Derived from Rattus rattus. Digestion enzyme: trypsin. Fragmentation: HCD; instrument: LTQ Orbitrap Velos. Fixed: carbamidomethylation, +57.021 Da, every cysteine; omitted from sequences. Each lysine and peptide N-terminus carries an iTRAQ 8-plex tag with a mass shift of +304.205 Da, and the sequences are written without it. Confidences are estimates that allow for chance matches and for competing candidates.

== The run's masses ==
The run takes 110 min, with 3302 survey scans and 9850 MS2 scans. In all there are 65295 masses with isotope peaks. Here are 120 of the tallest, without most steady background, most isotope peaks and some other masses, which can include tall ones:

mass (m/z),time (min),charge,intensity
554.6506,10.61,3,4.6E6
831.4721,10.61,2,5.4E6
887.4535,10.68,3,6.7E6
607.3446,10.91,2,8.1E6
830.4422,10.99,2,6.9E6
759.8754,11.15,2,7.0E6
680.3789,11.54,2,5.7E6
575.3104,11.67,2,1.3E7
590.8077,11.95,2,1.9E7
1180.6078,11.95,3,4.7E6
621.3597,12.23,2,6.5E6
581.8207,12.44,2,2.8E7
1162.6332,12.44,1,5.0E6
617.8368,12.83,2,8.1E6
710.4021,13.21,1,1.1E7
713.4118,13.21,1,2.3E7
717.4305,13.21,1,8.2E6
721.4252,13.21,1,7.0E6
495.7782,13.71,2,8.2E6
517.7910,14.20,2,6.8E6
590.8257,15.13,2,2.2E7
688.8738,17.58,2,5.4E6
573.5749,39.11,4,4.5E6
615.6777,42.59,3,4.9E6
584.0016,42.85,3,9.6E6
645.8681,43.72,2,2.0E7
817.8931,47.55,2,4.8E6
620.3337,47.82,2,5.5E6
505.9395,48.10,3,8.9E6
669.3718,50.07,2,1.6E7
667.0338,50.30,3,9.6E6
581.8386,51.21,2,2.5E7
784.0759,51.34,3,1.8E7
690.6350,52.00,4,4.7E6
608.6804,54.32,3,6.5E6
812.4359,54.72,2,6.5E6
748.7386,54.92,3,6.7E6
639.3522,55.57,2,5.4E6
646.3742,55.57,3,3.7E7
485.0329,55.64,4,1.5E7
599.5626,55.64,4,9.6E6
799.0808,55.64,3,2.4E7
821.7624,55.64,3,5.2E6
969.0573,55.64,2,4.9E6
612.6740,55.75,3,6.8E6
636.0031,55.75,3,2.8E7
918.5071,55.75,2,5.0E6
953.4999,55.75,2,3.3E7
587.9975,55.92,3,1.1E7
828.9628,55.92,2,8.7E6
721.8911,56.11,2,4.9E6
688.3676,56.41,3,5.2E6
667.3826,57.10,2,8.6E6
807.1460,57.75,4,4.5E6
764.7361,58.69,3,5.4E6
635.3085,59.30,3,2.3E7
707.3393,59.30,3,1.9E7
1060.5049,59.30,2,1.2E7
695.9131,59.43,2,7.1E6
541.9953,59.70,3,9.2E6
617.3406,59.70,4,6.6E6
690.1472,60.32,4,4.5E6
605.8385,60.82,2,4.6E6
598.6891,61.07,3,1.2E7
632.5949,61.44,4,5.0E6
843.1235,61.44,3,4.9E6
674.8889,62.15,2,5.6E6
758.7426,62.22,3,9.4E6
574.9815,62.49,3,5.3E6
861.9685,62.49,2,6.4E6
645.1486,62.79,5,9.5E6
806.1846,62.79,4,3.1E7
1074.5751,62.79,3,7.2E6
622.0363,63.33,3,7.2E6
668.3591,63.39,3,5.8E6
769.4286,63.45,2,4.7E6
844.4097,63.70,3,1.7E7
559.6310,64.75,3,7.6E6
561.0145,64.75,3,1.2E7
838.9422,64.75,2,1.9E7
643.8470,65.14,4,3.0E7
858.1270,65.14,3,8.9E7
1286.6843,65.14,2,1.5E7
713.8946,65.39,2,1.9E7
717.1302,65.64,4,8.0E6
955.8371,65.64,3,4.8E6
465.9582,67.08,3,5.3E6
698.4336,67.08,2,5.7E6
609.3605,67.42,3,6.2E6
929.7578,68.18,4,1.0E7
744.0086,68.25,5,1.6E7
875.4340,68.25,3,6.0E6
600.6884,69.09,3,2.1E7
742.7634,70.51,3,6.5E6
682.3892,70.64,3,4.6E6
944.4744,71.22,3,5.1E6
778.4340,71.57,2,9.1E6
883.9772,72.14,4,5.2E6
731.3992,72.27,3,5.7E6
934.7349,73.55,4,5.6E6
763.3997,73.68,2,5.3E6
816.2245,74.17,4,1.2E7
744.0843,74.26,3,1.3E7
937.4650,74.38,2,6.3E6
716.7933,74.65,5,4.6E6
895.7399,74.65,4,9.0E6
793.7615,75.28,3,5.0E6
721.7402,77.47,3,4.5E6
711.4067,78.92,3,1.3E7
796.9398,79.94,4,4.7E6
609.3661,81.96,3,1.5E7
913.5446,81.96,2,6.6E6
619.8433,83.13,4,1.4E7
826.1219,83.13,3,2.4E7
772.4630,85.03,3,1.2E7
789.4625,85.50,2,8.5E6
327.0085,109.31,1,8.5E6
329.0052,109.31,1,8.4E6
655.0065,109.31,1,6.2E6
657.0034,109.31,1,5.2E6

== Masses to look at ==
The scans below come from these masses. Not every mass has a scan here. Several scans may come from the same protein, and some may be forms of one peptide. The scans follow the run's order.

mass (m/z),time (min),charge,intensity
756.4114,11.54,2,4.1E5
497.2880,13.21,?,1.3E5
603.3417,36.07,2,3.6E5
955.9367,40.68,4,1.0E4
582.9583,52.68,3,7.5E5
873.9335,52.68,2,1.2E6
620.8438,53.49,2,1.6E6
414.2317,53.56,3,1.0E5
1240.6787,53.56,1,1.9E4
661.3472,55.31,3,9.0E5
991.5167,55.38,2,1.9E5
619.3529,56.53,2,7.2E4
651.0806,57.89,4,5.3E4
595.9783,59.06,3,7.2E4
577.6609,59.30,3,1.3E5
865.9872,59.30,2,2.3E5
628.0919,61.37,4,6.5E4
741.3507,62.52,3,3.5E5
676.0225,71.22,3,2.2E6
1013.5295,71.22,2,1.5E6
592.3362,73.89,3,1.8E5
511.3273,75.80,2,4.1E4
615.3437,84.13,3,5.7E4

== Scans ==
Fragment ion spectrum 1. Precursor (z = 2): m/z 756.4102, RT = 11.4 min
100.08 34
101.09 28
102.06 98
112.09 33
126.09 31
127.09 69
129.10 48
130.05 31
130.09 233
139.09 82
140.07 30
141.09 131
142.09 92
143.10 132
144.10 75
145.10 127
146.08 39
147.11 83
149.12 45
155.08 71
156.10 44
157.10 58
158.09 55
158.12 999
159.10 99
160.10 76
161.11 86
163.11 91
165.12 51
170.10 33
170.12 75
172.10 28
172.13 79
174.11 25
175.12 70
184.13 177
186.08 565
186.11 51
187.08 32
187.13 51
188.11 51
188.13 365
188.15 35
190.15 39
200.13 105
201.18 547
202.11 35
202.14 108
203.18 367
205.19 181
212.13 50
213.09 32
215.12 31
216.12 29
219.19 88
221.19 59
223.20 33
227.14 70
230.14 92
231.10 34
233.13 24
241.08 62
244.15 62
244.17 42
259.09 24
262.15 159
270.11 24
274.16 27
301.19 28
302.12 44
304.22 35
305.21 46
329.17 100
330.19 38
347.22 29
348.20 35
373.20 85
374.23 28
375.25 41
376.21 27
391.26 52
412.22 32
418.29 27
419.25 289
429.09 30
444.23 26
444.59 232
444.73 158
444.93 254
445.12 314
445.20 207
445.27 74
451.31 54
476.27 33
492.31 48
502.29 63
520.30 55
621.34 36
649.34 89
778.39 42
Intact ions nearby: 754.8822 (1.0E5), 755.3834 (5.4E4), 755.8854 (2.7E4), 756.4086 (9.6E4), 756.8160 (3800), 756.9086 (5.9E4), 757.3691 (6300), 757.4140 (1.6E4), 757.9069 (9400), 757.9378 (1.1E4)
Annotation: 451.31 = y_1 +K; 419.25 = b_1 +N; 520.30 = b_2 +T; 649.34 = b_3 +E; 778.39 = b_4 +E; 502.29 = b_2-H2O; 391.26 = a_1; 492.31 = a_2; 621.34 = a_3; 102.06 = E immonium; 305.21 = tag ion
Best hit: NTEEEGPK
Reliability: good
From: Mitochondrial fission regulator (Q7TP73, Rattus norvegicus)

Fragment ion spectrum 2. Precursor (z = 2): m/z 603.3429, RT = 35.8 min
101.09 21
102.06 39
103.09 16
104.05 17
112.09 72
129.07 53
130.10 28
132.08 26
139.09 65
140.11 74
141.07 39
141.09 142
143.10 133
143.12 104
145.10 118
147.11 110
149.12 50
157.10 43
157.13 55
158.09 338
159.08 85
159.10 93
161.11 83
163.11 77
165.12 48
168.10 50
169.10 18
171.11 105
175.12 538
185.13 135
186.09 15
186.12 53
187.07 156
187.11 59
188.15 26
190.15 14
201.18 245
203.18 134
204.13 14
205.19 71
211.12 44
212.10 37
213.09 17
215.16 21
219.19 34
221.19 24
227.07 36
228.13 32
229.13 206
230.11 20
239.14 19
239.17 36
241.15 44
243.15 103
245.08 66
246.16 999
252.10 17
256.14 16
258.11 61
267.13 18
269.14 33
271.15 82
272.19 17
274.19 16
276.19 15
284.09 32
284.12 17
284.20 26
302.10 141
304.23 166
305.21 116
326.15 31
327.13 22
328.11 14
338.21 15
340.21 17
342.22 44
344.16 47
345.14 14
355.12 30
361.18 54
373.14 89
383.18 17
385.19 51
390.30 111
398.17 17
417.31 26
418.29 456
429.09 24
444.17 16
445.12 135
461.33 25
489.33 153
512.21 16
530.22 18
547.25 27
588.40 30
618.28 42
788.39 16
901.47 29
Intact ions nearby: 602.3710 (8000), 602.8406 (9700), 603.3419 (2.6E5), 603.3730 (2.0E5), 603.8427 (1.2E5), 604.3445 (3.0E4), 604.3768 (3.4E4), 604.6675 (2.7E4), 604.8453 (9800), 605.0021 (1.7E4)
Annotation: 175.12 = y_1 +R; 246.16 = y_2 +A; 361.18 = y_3 +D; 547.25 = y_5 +GE; 618.28 = y_6 +A; 788.39 = y_8 +AV; 418.29 = b_1 +L; 489.33 = b_2 +A; 588.40 = b_3 +V; 158.09 = y_1-NH3; 229.13 = y_2-NH3; 344.16 = y_3-NH3; 530.22 = y_5-NH3; 390.30 = a_1; 228.13 = VAG internal; 258.11 = AGE internal; 284.09 = GED-H2O internal; 302.10 = GED internal; 373.14 = AGED internal; 102.06 = E immonium; 112.09 = R-NH3 immonium; 305.21 = tag ion
Best hit: LAVAGEDAR
Reliability: firm
From: Coronin-7 (Coro7, O35828, Rattus norvegicus)

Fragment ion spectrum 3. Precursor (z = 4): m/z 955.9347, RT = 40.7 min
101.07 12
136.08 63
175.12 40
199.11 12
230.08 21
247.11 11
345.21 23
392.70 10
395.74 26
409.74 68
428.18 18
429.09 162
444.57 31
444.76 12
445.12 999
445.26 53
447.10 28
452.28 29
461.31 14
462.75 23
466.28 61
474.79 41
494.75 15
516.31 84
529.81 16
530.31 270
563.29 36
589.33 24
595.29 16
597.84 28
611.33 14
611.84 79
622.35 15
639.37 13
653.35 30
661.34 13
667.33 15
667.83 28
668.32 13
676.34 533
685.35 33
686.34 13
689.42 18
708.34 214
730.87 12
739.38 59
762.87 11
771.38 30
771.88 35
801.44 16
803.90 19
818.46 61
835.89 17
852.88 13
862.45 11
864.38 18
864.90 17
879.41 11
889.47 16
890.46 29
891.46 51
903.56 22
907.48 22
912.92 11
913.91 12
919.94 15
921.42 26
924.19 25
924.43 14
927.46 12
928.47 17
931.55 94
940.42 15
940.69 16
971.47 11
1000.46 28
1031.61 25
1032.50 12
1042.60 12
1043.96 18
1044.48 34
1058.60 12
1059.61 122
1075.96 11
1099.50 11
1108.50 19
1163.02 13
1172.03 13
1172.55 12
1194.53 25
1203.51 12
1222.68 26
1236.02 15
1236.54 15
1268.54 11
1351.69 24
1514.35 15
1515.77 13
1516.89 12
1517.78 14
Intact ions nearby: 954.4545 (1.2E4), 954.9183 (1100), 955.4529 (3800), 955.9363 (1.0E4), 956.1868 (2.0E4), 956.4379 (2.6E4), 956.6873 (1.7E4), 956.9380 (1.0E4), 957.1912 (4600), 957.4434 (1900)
Annotation: 175.12 = y_1 +R; 891.46 = y_8; 494.75 = y_9(2+) +P; 595.29 = y_11(2+) +SN; 708.34 = y_13(2+) +PE; 852.88 = y_16(2+) +SSD; 1075.96 = y_21(2+); 461.31 = b_1 +R; 689.42 = b_3 +VE; 345.21 = b_3(2+); 818.46 = b_4 +E; 409.74 = b_4(2+); 931.55 = b_5 +L; 466.28 = b_5(2+); 1059.61 = b_6 +Q; 530.31 = b_6(2+); 1222.68 = b_7 +Y; 611.84 = b_7(2+); 685.35 = b_8(2+) +M(+15.99); 771.38 = b_10(2+) +GD; 835.89 = b_11(2+) +E; 879.41 = b_12(2+) +S; 639.37 = y_6-CH4SO; 686.34 = y_6-NH3; 971.47 = y_9-NH3; 462.75 = y_9-CH4SO(2+); 1172.55 = y_11-NH3; 563.29 = y_11-CH4SO(2+); 1043.96 = y_21-CH4SO(2+); 801.44 = b_4-NH3; 1351.69 = b_8-H2O; 676.34 = b_8-H2O(2+); 762.87 = b_10-NH3(2+); 1194.53 = b_19-H2O(2+); 903.56 = a_5; 1031.61 = a_6; 199.11 = PT internal; 428.18 = PESN internal; 101.07 = Q immonium; 136.08 = Y immonium; 771.88 = b_10(2+) 13C; 1044.48 = y_21-CH4SO(2+) 13C
Best hit: RVEELQYM(+15.99)GDESSANSSSDPESNPTSPM(+15.99)AGRR
Reliability: firm
From: La ribonucleoprotein domain family, member 6 (Predicted) (Larp6, A6J549, Rattus norvegicus)

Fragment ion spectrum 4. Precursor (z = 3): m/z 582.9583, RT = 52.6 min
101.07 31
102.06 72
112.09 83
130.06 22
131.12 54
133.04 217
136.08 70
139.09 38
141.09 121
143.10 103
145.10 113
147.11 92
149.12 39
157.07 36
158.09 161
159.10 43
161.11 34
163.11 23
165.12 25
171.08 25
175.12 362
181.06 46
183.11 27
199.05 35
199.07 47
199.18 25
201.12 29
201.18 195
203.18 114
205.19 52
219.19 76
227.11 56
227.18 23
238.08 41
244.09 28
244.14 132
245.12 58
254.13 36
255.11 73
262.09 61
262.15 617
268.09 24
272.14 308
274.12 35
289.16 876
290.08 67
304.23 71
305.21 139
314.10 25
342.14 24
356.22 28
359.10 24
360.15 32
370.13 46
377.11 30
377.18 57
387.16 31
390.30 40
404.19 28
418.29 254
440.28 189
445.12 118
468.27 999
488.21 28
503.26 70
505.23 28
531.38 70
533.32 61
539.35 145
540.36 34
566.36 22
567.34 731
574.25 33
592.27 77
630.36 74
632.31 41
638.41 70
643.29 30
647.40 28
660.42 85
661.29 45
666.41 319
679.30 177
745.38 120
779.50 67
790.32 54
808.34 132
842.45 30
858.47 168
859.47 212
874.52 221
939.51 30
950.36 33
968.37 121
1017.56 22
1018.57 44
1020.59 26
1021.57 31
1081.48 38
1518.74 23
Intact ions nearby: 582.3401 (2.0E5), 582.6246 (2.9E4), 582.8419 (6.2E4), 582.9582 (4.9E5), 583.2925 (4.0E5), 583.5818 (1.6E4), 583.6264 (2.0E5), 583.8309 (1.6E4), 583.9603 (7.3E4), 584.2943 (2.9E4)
Annotation: 175.12 = y_1 +R; 262.15 = y_2 +S; 377.18 = y_3 +D; 505.23 = y_4 +Q; 592.27 = y_5 +S; 679.30 = y_6 +S; 808.34 = y_7 +E; 968.37 = y_8 +C; 468.27 = b_1 +Y; 567.34 = b_2 +V; 666.41 = b_3 +V; 779.50 = b_4 +L; 158.09 = y_1-NH3; 244.14 = y_2-H2O; 245.12 = y_2-NH3; 360.15 = y_3-NH3; 488.21 = y_4-NH3; 574.25 = y_5-H2O; 661.29 = y_6-H2O; 790.32 = y_7-H2O; 950.36 = y_8-H2O; 440.28 = a_1; 539.35 = a_2; 638.41 = a_3; 244.09 = QD internal; 262.09 = CE-CO internal; 274.12 = LC internal; 290.08 = CE internal; 359.10 = CES-H2O internal; 377.11 = CES internal; 101.07 = Q immonium; 102.06 = E immonium; 112.09 = R-NH3 immonium; 133.04 = C(cam) immonium; 136.08 = Y immonium; 305.21 = tag ion; 540.36 = a_2 13C
Best hit: YVVLCESSQDSR
Reliability: firm
From: TBC1 domain family member 15 (Tbc1d15, A6IGK4, Rattus norvegicus)

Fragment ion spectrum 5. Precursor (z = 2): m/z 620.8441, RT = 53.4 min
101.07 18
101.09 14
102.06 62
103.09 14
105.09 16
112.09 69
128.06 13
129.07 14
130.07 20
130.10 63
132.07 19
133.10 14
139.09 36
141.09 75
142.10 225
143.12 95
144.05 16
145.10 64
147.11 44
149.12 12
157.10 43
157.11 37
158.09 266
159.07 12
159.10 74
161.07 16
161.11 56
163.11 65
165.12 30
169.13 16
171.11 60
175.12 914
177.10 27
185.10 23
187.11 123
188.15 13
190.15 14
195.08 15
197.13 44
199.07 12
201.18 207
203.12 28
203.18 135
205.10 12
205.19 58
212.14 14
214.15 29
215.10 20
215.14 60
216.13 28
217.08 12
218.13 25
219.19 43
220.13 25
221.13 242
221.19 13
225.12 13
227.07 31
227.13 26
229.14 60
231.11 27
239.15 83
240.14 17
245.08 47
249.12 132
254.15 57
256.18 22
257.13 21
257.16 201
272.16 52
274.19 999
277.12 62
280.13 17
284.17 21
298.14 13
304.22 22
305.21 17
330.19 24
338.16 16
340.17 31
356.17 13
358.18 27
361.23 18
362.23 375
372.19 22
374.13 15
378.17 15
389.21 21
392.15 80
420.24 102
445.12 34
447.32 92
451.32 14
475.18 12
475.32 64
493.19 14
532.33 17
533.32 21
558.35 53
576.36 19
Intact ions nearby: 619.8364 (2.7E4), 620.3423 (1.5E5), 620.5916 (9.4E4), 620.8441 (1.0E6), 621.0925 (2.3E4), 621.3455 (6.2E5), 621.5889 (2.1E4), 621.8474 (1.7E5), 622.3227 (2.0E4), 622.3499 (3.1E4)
Annotation: 175.12 = y_1 +R; 274.19 = y_2 +V; 389.21 = y_3 +D; 362.23 = b_1 +G; 475.32 = b_2 +I; 576.36 = b_3 +T; 157.11 = y_1-H2O; 158.09 = y_1-NH3; 256.18 = y_2-H2O; 257.16 = y_2-NH3; 372.19 = y_3-NH3; 558.35 = b_3-H2O; 447.32 = a_2; 187.11 = DV-CO internal; 197.13 = IT-H2O internal; 215.10 = DV internal; 215.14 = IT internal; 217.08 = ED-CO internal; 221.13 = TF-CO internal; 227.07 = ED-H2O internal; 231.11 = TF-H2O internal; 245.08 = ED internal; 249.12 = TF internal; 277.12 = FE internal; 374.13 = FED-H2O internal; 378.17 = TFE internal; 392.15 = FED internal; 493.19 = TFED internal; 102.06 = E immonium; 112.09 = R-NH3 immonium; 305.21 = tag ion
Best hit: GITFEDVR
Reliability: firm
From: Medium-chain specific acyl-CoA dehydrogenase, mitochondrial (Acadm, P08503, Rattus norvegicus)

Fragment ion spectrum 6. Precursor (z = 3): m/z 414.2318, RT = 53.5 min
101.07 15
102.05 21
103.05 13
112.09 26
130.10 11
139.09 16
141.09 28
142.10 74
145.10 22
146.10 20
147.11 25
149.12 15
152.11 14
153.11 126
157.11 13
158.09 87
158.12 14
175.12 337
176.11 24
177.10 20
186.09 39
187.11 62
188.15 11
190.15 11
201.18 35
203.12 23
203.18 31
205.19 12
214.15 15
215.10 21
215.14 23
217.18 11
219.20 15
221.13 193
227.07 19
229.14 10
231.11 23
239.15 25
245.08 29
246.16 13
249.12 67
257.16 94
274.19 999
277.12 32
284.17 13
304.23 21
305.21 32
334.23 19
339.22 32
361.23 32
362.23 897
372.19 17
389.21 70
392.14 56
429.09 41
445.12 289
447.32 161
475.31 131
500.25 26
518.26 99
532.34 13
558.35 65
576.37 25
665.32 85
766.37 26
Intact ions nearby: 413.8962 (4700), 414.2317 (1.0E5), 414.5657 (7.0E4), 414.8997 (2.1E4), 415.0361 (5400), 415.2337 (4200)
Same neutral mass as scan 5, at another charge and at about the same time. The peaks in common include scan 5's b_1, b_2, b_3, y_1, y_2 and y_3.
Annotation: 175.12 = y_1 +R; 274.19 = y_2 +V; 389.21 = y_3 +D; 518.26 = y_4 +E; 665.32 = y_5 +F; 766.37 = y_6 +T; 362.23 = b_1 +G; 475.31 = b_2 +I; 576.37 = b_3 +T; 157.11 = y_1-H2O; 158.09 = y_1-NH3; 257.16 = y_2-NH3; 372.19 = y_3-NH3; 500.25 = y_4-H2O; 558.35 = b_3-H2O; 334.23 = a_1; 447.32 = a_2; 187.11 = DV-CO internal; 215.10 = DV internal; 215.14 = IT internal; 221.13 = TF-CO internal; 227.07 = ED-H2O internal; 231.11 = TF-H2O internal; 245.08 = ED internal; 249.12 = TF internal; 277.12 = FE internal; 392.14 = FED internal; 102.05 = E immonium; 112.09 = R-NH3 immonium; 305.21 = tag ion
Best hit: GITFEDVR
Reliability: firm
From: Medium-chain specific acyl-CoA dehydrogenase, mitochondrial (Acadm, P08503, Rattus norvegicus)

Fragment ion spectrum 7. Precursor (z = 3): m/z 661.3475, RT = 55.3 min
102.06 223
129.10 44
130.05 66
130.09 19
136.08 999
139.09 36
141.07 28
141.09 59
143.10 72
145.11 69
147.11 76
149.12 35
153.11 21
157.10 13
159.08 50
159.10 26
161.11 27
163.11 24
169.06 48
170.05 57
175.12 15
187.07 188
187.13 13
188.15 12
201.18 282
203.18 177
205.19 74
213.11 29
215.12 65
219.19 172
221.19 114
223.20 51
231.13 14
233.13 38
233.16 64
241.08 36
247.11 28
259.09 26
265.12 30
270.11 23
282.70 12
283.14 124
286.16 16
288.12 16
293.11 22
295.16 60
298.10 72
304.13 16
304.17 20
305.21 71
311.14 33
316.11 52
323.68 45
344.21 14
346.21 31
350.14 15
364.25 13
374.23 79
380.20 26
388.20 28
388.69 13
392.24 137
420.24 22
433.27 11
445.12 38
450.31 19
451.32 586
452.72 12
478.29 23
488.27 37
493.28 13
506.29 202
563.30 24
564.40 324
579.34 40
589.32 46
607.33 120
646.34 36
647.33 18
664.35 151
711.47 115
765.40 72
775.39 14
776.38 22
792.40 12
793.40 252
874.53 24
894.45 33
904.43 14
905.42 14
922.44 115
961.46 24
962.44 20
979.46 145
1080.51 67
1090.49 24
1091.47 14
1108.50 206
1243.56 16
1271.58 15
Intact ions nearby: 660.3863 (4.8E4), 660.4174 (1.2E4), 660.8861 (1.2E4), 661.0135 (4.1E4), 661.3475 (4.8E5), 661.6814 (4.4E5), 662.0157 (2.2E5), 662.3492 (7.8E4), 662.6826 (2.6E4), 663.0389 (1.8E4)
Annotation: 451.32 = y_1 +K; 564.40 = y_2 +L; 282.70 = y_2(2+); 711.47 = y_3 +F; 874.53 = y_4 +Y; 392.24 = b_1 +S; 506.29 = b_2 +N; 607.33 = b_3 +T; 664.35 = b_4 +G; 793.40 = b_5 +E; 922.44 = b_6 +E; 979.46 = b_7 +G; 1108.50 = b_8 +E; 1271.58 = b_9 +Y; 493.28 = y_5-H2O(2+); 488.27 = b_2-H2O; 589.32 = b_3-H2O; 646.34 = b_4-H2O; 775.39 = b_5-H2O; 904.43 = b_6-H2O; 961.46 = b_7-H2O; 962.44 = b_7-NH3; 1090.49 = b_8-H2O; 1091.47 = b_8-NH3; 364.25 = a_1; 478.29 = a_2; 579.34 = a_3; 765.40 = a_5; 894.45 = a_6; 1080.51 = a_8; 1243.56 = a_9; 141.07 = TG-H2O internal; 159.08 = TG internal; 169.06 = GE-H2O internal; 187.07 = GE internal; 241.08 = EE-H2O internal; 259.09 = EE internal; 265.12 = EY-CO internal; 270.11 = TGE-H2O internal; 283.14 = YF-CO internal; 288.12 = TGE internal; 293.11 = EY internal; 298.10 = GEE-H2O internal; 311.14 = YF internal; 316.11 = GEE internal; 350.14 = GEY internal; 102.06 = E immonium; 136.08 = Y immonium; 305.21 = tag ion; 905.42 = b_6-H2O 13C
Best hit: SNTGEEGEYFLK
Reliability: firm
From: NOVA alternative splicing regulator 2 (Nova2, F1M4H5, Rattus norvegicus)

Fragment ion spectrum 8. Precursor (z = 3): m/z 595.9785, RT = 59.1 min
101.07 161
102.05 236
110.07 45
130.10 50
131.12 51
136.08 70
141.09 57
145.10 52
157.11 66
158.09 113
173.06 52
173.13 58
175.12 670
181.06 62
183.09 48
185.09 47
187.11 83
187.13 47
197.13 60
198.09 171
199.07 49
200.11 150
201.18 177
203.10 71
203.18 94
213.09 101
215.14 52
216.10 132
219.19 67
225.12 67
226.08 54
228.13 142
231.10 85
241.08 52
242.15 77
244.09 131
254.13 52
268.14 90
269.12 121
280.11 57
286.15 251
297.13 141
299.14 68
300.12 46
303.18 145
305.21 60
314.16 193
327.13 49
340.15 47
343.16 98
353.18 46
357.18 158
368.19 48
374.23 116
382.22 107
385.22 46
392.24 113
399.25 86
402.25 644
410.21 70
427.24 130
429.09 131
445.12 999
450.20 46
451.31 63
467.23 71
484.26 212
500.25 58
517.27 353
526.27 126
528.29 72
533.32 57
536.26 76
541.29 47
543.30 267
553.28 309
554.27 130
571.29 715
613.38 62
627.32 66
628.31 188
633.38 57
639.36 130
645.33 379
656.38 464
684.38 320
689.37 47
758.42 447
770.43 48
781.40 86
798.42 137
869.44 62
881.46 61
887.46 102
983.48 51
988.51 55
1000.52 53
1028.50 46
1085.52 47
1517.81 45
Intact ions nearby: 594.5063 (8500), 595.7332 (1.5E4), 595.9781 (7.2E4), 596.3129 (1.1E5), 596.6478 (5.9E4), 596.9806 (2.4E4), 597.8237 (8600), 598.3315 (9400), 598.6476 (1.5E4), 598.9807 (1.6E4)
Annotation: nothing assigned
Best hit: no reliable match

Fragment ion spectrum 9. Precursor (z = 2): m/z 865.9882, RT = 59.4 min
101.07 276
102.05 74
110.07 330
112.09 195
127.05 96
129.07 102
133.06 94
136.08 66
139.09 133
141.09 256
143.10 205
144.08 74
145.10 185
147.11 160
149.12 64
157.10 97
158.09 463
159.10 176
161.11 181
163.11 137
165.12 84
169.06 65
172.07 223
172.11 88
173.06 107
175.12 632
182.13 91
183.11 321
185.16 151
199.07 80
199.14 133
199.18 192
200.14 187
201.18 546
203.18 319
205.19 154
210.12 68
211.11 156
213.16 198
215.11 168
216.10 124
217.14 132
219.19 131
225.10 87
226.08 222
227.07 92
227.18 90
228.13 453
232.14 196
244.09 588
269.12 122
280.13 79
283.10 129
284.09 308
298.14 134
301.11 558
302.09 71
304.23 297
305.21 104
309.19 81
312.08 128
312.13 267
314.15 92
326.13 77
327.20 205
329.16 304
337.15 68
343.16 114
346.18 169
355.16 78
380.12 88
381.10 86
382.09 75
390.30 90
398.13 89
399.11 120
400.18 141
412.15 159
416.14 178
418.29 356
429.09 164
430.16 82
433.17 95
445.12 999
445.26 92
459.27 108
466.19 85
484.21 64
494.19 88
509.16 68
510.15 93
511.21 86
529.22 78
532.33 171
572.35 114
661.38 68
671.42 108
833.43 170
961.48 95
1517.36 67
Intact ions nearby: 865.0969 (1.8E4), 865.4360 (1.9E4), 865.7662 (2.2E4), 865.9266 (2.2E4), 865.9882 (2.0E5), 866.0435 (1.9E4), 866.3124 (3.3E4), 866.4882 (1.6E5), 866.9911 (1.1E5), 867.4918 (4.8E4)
Annotation: 175.12 = y_1 +R; 232.14 = y_2 +G; 346.18 = y_3 +N; 459.27 = y_4 +I; 572.35 = y_5 +L; 671.42 = y_6 +V; 418.29 = b_1 +L; 532.33 = b_2 +N; 661.38 = b_3 +E; 833.43 = b_5 +GD; 961.48 = b_6 +Q; 158.09 = y_1-NH3; 215.11 = y_2-NH3; 329.16 = y_3-NH3; 390.30 = a_1; 101.07 = Q immonium; 102.05 = E immonium; 112.09 = R-NH3 immonium; 305.21 = tag ion
Best hit: LNEGDQVVLINGR
Reliability: firm
From: Tyrosine-protein phosphatase non-receptor type (Ptpn4, G3V6B9, Rattus norvegicus)

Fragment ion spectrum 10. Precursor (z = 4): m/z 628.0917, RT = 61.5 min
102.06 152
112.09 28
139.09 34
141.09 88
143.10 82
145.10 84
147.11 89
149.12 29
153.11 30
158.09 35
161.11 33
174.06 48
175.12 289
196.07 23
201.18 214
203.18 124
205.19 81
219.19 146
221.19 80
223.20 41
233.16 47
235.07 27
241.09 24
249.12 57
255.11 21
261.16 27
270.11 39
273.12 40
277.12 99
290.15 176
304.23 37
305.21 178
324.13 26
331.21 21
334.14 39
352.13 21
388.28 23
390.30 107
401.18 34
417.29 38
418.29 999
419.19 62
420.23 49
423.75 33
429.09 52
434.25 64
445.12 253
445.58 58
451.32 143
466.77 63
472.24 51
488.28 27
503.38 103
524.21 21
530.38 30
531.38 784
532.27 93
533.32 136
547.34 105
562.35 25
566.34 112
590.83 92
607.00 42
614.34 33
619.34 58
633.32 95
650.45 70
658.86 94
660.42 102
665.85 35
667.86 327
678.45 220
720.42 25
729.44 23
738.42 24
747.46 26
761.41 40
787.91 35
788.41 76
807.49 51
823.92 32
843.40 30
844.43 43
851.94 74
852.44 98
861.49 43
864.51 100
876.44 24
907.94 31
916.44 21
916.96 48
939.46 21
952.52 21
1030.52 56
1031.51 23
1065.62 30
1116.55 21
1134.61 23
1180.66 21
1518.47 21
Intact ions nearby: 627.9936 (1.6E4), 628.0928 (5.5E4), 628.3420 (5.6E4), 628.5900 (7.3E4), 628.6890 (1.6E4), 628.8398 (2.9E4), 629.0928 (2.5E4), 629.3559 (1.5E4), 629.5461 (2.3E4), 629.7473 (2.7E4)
Annotation: 175.12 = y_1 +R; 290.15 = y_2 +D; 419.19 = y_3 +E; 532.27 = y_4 +L; 633.32 = y_5 +T; 1065.62 = y_6 +K; 533.32 = y_6(2+); 1180.66 = y_7 +D; 590.83 = y_7(2+); 619.34 = y_8(2+) +G; 667.86 = y_9(2+) +P; 445.58 = y_9(3+); 787.91 = y_12(2+) +GS(-18.01)N; 851.94 = y_14(2+) +GA; 916.44 = y_15(2+) +E; 418.29 = b_1 +L; 531.38 = b_2 +L; 678.45 = b_3 +F; 807.49 = b_4 +E; 864.51 = b_5 +G; 158.09 = y_1-NH3; 273.12 = y_2-NH3; 401.18 = y_3-H2O; 658.86 = y_9-H2O(2+); 907.94 = y_15-NH3(2+); 660.42 = b_3-H2O; 390.30 = a_1; 503.38 = a_2; 650.45 = a_3; 233.16 = LF-CO internal; 241.09 = GS(-18.01)N internal; 249.12 = FE-CO internal; 255.11 = GAGS(-18.01) internal; 261.16 = LF internal; 270.11 = PGD internal; 277.12 = FE internal; 334.14 = FEG internal; 102.06 = E immonium; 112.09 = R-NH3 immonium; 305.21 = tag ion; 852.44 = y_14(2+) 13C
Best hit: LLFEGAGS(-18.01)NPGDKTLEDR
Reliability: good
From: ATPase H+ transporting V0 subunit D1 (Atp6v0d1, F7FFW7, Rattus norvegicus)

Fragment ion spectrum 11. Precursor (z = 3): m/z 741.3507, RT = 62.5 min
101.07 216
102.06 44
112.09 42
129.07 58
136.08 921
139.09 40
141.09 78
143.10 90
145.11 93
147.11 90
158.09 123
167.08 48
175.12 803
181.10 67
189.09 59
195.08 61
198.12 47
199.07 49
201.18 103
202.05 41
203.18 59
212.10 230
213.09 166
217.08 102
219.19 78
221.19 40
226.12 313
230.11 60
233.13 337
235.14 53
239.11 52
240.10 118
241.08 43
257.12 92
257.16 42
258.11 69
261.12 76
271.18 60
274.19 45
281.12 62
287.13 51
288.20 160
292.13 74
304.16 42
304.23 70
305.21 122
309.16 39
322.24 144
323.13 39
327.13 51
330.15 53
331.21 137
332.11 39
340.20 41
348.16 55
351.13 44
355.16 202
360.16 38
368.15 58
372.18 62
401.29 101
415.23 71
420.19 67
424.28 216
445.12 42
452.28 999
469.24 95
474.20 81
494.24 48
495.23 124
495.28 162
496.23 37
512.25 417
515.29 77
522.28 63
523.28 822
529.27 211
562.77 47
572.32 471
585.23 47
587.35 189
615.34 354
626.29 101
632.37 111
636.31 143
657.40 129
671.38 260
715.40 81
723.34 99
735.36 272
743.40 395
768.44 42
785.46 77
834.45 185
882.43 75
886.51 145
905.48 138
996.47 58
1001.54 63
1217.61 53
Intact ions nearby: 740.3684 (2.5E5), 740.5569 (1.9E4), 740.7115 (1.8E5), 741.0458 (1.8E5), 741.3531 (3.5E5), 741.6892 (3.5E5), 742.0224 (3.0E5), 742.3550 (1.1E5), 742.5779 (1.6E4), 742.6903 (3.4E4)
Annotation: nothing assigned
Best hit: not identified

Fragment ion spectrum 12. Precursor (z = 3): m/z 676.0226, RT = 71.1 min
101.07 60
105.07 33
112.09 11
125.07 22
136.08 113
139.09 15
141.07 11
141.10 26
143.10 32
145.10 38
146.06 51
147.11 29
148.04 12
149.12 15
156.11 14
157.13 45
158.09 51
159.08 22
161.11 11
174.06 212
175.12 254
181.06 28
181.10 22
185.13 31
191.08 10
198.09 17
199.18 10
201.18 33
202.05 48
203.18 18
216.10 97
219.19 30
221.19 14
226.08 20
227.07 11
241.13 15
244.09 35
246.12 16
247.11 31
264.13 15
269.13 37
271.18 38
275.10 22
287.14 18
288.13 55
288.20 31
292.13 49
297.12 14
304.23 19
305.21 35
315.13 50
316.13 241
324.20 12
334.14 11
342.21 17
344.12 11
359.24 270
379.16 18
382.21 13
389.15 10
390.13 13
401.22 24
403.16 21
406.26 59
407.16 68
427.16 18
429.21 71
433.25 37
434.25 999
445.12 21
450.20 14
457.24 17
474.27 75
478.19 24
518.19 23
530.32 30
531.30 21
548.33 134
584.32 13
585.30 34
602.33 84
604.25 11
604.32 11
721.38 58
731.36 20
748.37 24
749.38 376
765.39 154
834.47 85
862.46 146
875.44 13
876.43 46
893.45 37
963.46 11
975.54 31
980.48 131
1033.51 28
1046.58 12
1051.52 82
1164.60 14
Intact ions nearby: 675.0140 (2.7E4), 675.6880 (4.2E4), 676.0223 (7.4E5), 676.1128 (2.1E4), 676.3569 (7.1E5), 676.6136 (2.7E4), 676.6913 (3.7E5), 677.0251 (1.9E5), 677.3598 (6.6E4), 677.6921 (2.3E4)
Annotation: 175.12 = y_1 +R; 288.20 = y_2 +I; 359.24 = y_3 +A; 474.27 = y_4 +D; 602.33 = y_5 +Q; 765.39 = y_6 +Y; 893.45 = y_7 +Q; 980.48 = y_8 +S; 1051.52 = y_9 +A; 1164.60 = y_10 +L; 434.25 = b_1 +E; 531.30 = b_2 +P; 749.38 = b_3 +W(+31.99); 862.46 = b_4 +L; 975.54 = b_5 +L; 1046.58 = b_6 +A; 158.09 = y_1-NH3; 271.18 = y_2-NH3; 342.21 = y_3-NH3; 457.24 = y_4-NH3; 584.32 = y_5-H2O; 585.30 = y_5-NH3; 875.44 = y_7-H2O; 876.43 = y_7-NH3; 963.46 = y_8-NH3; 1033.51 = y_9-H2O; 731.36 = b_3-H2O; 406.26 = a_1; 721.38 = a_3; 834.47 = a_4; 141.07 = AS-H2O internal; 157.13 = LA-CO internal; 159.08 = AS internal; 185.13 = LA internal; 198.09 = SQ-H2O internal; 216.10 = SQ internal; 244.09 = QD internal; 264.13 = QY-CO internal; 269.13 = ASQ-H2O internal; 287.14 = ASQ internal; 288.13 = PW(+31.99)-CO internal; 292.13 = QY internal; 315.13 = QDA internal; 316.13 = PW(+31.99) internal; 379.16 = SQY internal; 407.16 = YQD internal; 429.21 = PW(+31.99)L internal; 450.20 = ASQY internal; 478.19 = YQDA internal; 101.07 = Q immonium; 112.09 = R-NH3 immonium; 136.08 = Y immonium; 305.21 = tag ion
Best hit: EPW(+31.99)LLASQYQDAIR
Reliability: good
From: Glucosidase II alpha subunit (Ganab, D3ZAN3, Rattus norvegicus)

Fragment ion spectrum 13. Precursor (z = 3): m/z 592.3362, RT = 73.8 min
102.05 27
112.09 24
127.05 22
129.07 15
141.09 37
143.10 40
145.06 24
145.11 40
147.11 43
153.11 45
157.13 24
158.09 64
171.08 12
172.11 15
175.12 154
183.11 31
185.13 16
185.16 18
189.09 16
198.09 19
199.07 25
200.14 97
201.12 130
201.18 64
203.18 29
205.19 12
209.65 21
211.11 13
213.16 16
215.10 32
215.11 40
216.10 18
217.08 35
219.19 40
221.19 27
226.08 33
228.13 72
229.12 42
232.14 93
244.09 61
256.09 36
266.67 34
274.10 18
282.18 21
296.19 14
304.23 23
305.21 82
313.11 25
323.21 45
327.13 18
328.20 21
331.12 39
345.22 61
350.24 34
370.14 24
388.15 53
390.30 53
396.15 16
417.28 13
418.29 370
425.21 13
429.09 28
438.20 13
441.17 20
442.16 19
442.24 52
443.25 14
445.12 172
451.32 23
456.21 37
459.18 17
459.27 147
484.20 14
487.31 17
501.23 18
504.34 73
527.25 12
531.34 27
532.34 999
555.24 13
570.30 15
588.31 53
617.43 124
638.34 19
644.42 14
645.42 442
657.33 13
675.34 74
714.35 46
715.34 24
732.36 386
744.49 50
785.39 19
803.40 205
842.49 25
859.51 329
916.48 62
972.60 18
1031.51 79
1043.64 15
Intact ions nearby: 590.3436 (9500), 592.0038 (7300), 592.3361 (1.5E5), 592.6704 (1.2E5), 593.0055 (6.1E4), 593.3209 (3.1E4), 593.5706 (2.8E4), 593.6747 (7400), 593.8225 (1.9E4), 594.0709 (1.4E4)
Annotation: 175.12 = y_1 +R; 232.14 = y_2 +G; 345.22 = y_3 +I; 459.27 = y_4 +N; 588.31 = y_5 +E; 675.34 = y_6 +S; 732.36 = y_7 +G; 803.40 = y_8 +A; 916.48 = y_9 +L; 1031.51 = y_10 +D; 418.29 = b_1 +L; 532.34 = b_2 +N; 645.42 = b_3 +L; 744.49 = b_4 +V; 859.51 = b_5 +D; 972.60 = b_6 +L; 1043.64 = b_7 +A; 158.09 = y_1-NH3; 215.11 = y_2-NH3; 328.20 = y_3-NH3; 442.24 = y_4-NH3; 570.30 = y_5-H2O; 657.33 = y_6-H2O; 714.35 = y_7-H2O; 715.34 = y_7-NH3; 785.39 = y_8-H2O; 842.49 = b_5-NH3; 390.30 = a_1; 504.34 = a_2; 617.43 = a_3; 127.05 = GS-H2O internal; 129.07 = AG internal; 145.06 = GS internal; 157.13 = LA-CO internal; 185.13 = LA internal; 185.16 = LV-CO internal; 189.09 = SE-CO internal; 198.09 = AGS-H2O internal; 199.07 = SE-H2O internal; 200.14 = NL-CO internal; 201.12 = DL-CO internal; 213.16 = LV internal; 215.10 = VD internal; 216.10 = AGS internal; 217.08 = SE internal; 226.08 = EN-H2O internal; 228.13 = NL internal; 229.12 = DL internal; 244.09 = EN internal; 256.09 = GSE-H2O internal; 274.10 = GSE internal; 313.11 = SEN-H2O internal; 331.12 = SEN internal; 388.15 = GSEN internal; 102.05 = E immonium; 112.09 = R-NH3 immonium; 305.21 = tag ion; 443.25 = y_4-NH3 13C
Best hit: LNLVDLAGSENIGR
Reliability: firm
From: Kinesin family member 11 (Kif11, A0ABK0LIN8, Rattus norvegicus)

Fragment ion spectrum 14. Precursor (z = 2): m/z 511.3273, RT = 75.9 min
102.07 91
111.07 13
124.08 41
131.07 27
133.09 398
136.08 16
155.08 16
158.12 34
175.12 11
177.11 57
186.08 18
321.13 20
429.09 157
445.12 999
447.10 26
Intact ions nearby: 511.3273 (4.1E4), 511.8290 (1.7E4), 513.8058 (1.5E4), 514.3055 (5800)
Annotation: nothing assigned
Best hit: not identified

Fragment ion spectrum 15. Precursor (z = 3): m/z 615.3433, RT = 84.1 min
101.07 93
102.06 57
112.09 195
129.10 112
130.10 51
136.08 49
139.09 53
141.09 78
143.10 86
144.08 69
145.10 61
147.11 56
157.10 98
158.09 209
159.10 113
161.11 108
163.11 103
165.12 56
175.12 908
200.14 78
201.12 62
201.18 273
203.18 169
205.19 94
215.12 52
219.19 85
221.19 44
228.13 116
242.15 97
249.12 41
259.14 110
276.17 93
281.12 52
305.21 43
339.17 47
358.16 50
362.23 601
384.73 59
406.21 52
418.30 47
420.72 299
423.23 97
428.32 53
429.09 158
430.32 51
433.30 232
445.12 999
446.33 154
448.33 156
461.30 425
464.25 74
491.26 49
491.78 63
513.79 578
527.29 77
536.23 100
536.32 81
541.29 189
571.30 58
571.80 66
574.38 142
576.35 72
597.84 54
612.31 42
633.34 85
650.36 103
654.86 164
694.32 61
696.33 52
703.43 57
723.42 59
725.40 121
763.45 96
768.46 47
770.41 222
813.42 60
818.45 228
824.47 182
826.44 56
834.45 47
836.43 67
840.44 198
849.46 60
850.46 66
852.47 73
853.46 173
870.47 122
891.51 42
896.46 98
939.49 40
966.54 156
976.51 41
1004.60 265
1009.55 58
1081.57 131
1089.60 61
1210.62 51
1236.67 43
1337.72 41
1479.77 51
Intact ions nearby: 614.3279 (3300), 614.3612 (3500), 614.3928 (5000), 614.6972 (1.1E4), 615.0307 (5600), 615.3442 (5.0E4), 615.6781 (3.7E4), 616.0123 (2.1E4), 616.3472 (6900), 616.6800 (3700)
Annotation: 175.12 = y_1 +R; 276.17 = y_2 +T; 423.23 = y_3 +F; 536.32 = y_4 +L; 650.36 = y_5 +N; 763.45 = y_6 +L; 891.51 = y_7 +Q; 1004.60 = y_8 +I; 362.23 = b_1 +G; 461.30 = b_2 +V; 574.38 = b_3 +L; 725.40 = b_4 +E(+21.98); 840.44 = b_5 +D; 1081.57 = b_7 +IQ; 158.09 = y_1-NH3; 259.14 = y_2-NH3; 406.21 = y_3-NH3; 633.34 = y_5-NH3; 433.30 = a_2; 101.07 = Q immonium; 112.09 = R-NH3 immonium; 305.21 = tag ion
Best hit: GVLEDIQLNLFTR with a sodium ion in place of a proton (+21.982 Da); the site is not settled
Reliability: good
From: Bifunctional glutamate/proline--tRNA ligase (Eprs1, A0A8I6GJ92, Rattus norvegicus)

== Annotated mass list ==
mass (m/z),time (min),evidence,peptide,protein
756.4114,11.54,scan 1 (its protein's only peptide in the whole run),NTEEEGPK,Mitochondrial fission regulator (Q7TP73) (rests on one peptide)
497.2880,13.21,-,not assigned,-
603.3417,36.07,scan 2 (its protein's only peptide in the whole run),LAVAGEDAR,Coro7 (rests on one peptide)
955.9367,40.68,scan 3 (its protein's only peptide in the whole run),RVEELQYM(+15.99)GDESSANSSSDPESNPTSPM(+15.99)AGRR,Larp6 (rests on one peptide)
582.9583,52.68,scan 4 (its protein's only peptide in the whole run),YVVLCESSQDSR,Tbc1d15 (rests on one peptide)
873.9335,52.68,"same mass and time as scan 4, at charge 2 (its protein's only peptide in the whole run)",YVVLCESSQDSR,Tbc1d15 (rests on one peptide)
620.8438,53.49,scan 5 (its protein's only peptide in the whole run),GITFEDVR,Acadm (rests on one peptide)
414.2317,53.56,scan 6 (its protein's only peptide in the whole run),GITFEDVR,Acadm (rests on one peptide)
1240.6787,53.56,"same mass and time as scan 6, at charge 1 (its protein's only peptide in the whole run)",GITFEDVR,Acadm (rests on one peptide)
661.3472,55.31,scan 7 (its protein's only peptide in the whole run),SNTGEEGEYFLK,Nova2 (rests on one peptide)
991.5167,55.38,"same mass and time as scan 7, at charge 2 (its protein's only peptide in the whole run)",SNTGEEGEYFLK,Nova2 (rests on one peptide)
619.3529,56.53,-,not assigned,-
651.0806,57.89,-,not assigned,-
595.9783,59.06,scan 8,not assigned,-
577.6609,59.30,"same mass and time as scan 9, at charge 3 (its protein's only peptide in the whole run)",LNEGDQVVLINGR,Ptpn4 (rests on one peptide)
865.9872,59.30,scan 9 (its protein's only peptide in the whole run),LNEGDQVVLINGR,Ptpn4 (rests on one peptide)
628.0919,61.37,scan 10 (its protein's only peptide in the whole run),LLFEGAGS(-18.01)NPGDKTLEDR,Atp6v0d1 (rests on one peptide)
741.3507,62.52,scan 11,not assigned,-
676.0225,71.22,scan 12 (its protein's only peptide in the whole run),EPW(+31.99)LLASQYQDAIR,Ganab (rests on one peptide)
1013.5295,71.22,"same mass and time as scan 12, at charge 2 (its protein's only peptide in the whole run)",EPW(+31.99)LLASQYQDAIR,Ganab (rests on one peptide)
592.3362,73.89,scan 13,LNLVDLAGSENIGR,Kif11
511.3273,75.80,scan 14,not assigned,-
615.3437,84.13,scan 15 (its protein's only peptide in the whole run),"GVLEDIQLNLFTR plus a sodium ion in place of a proton (+21.982 Da), site not determined",Eprs1 (rests on one peptide)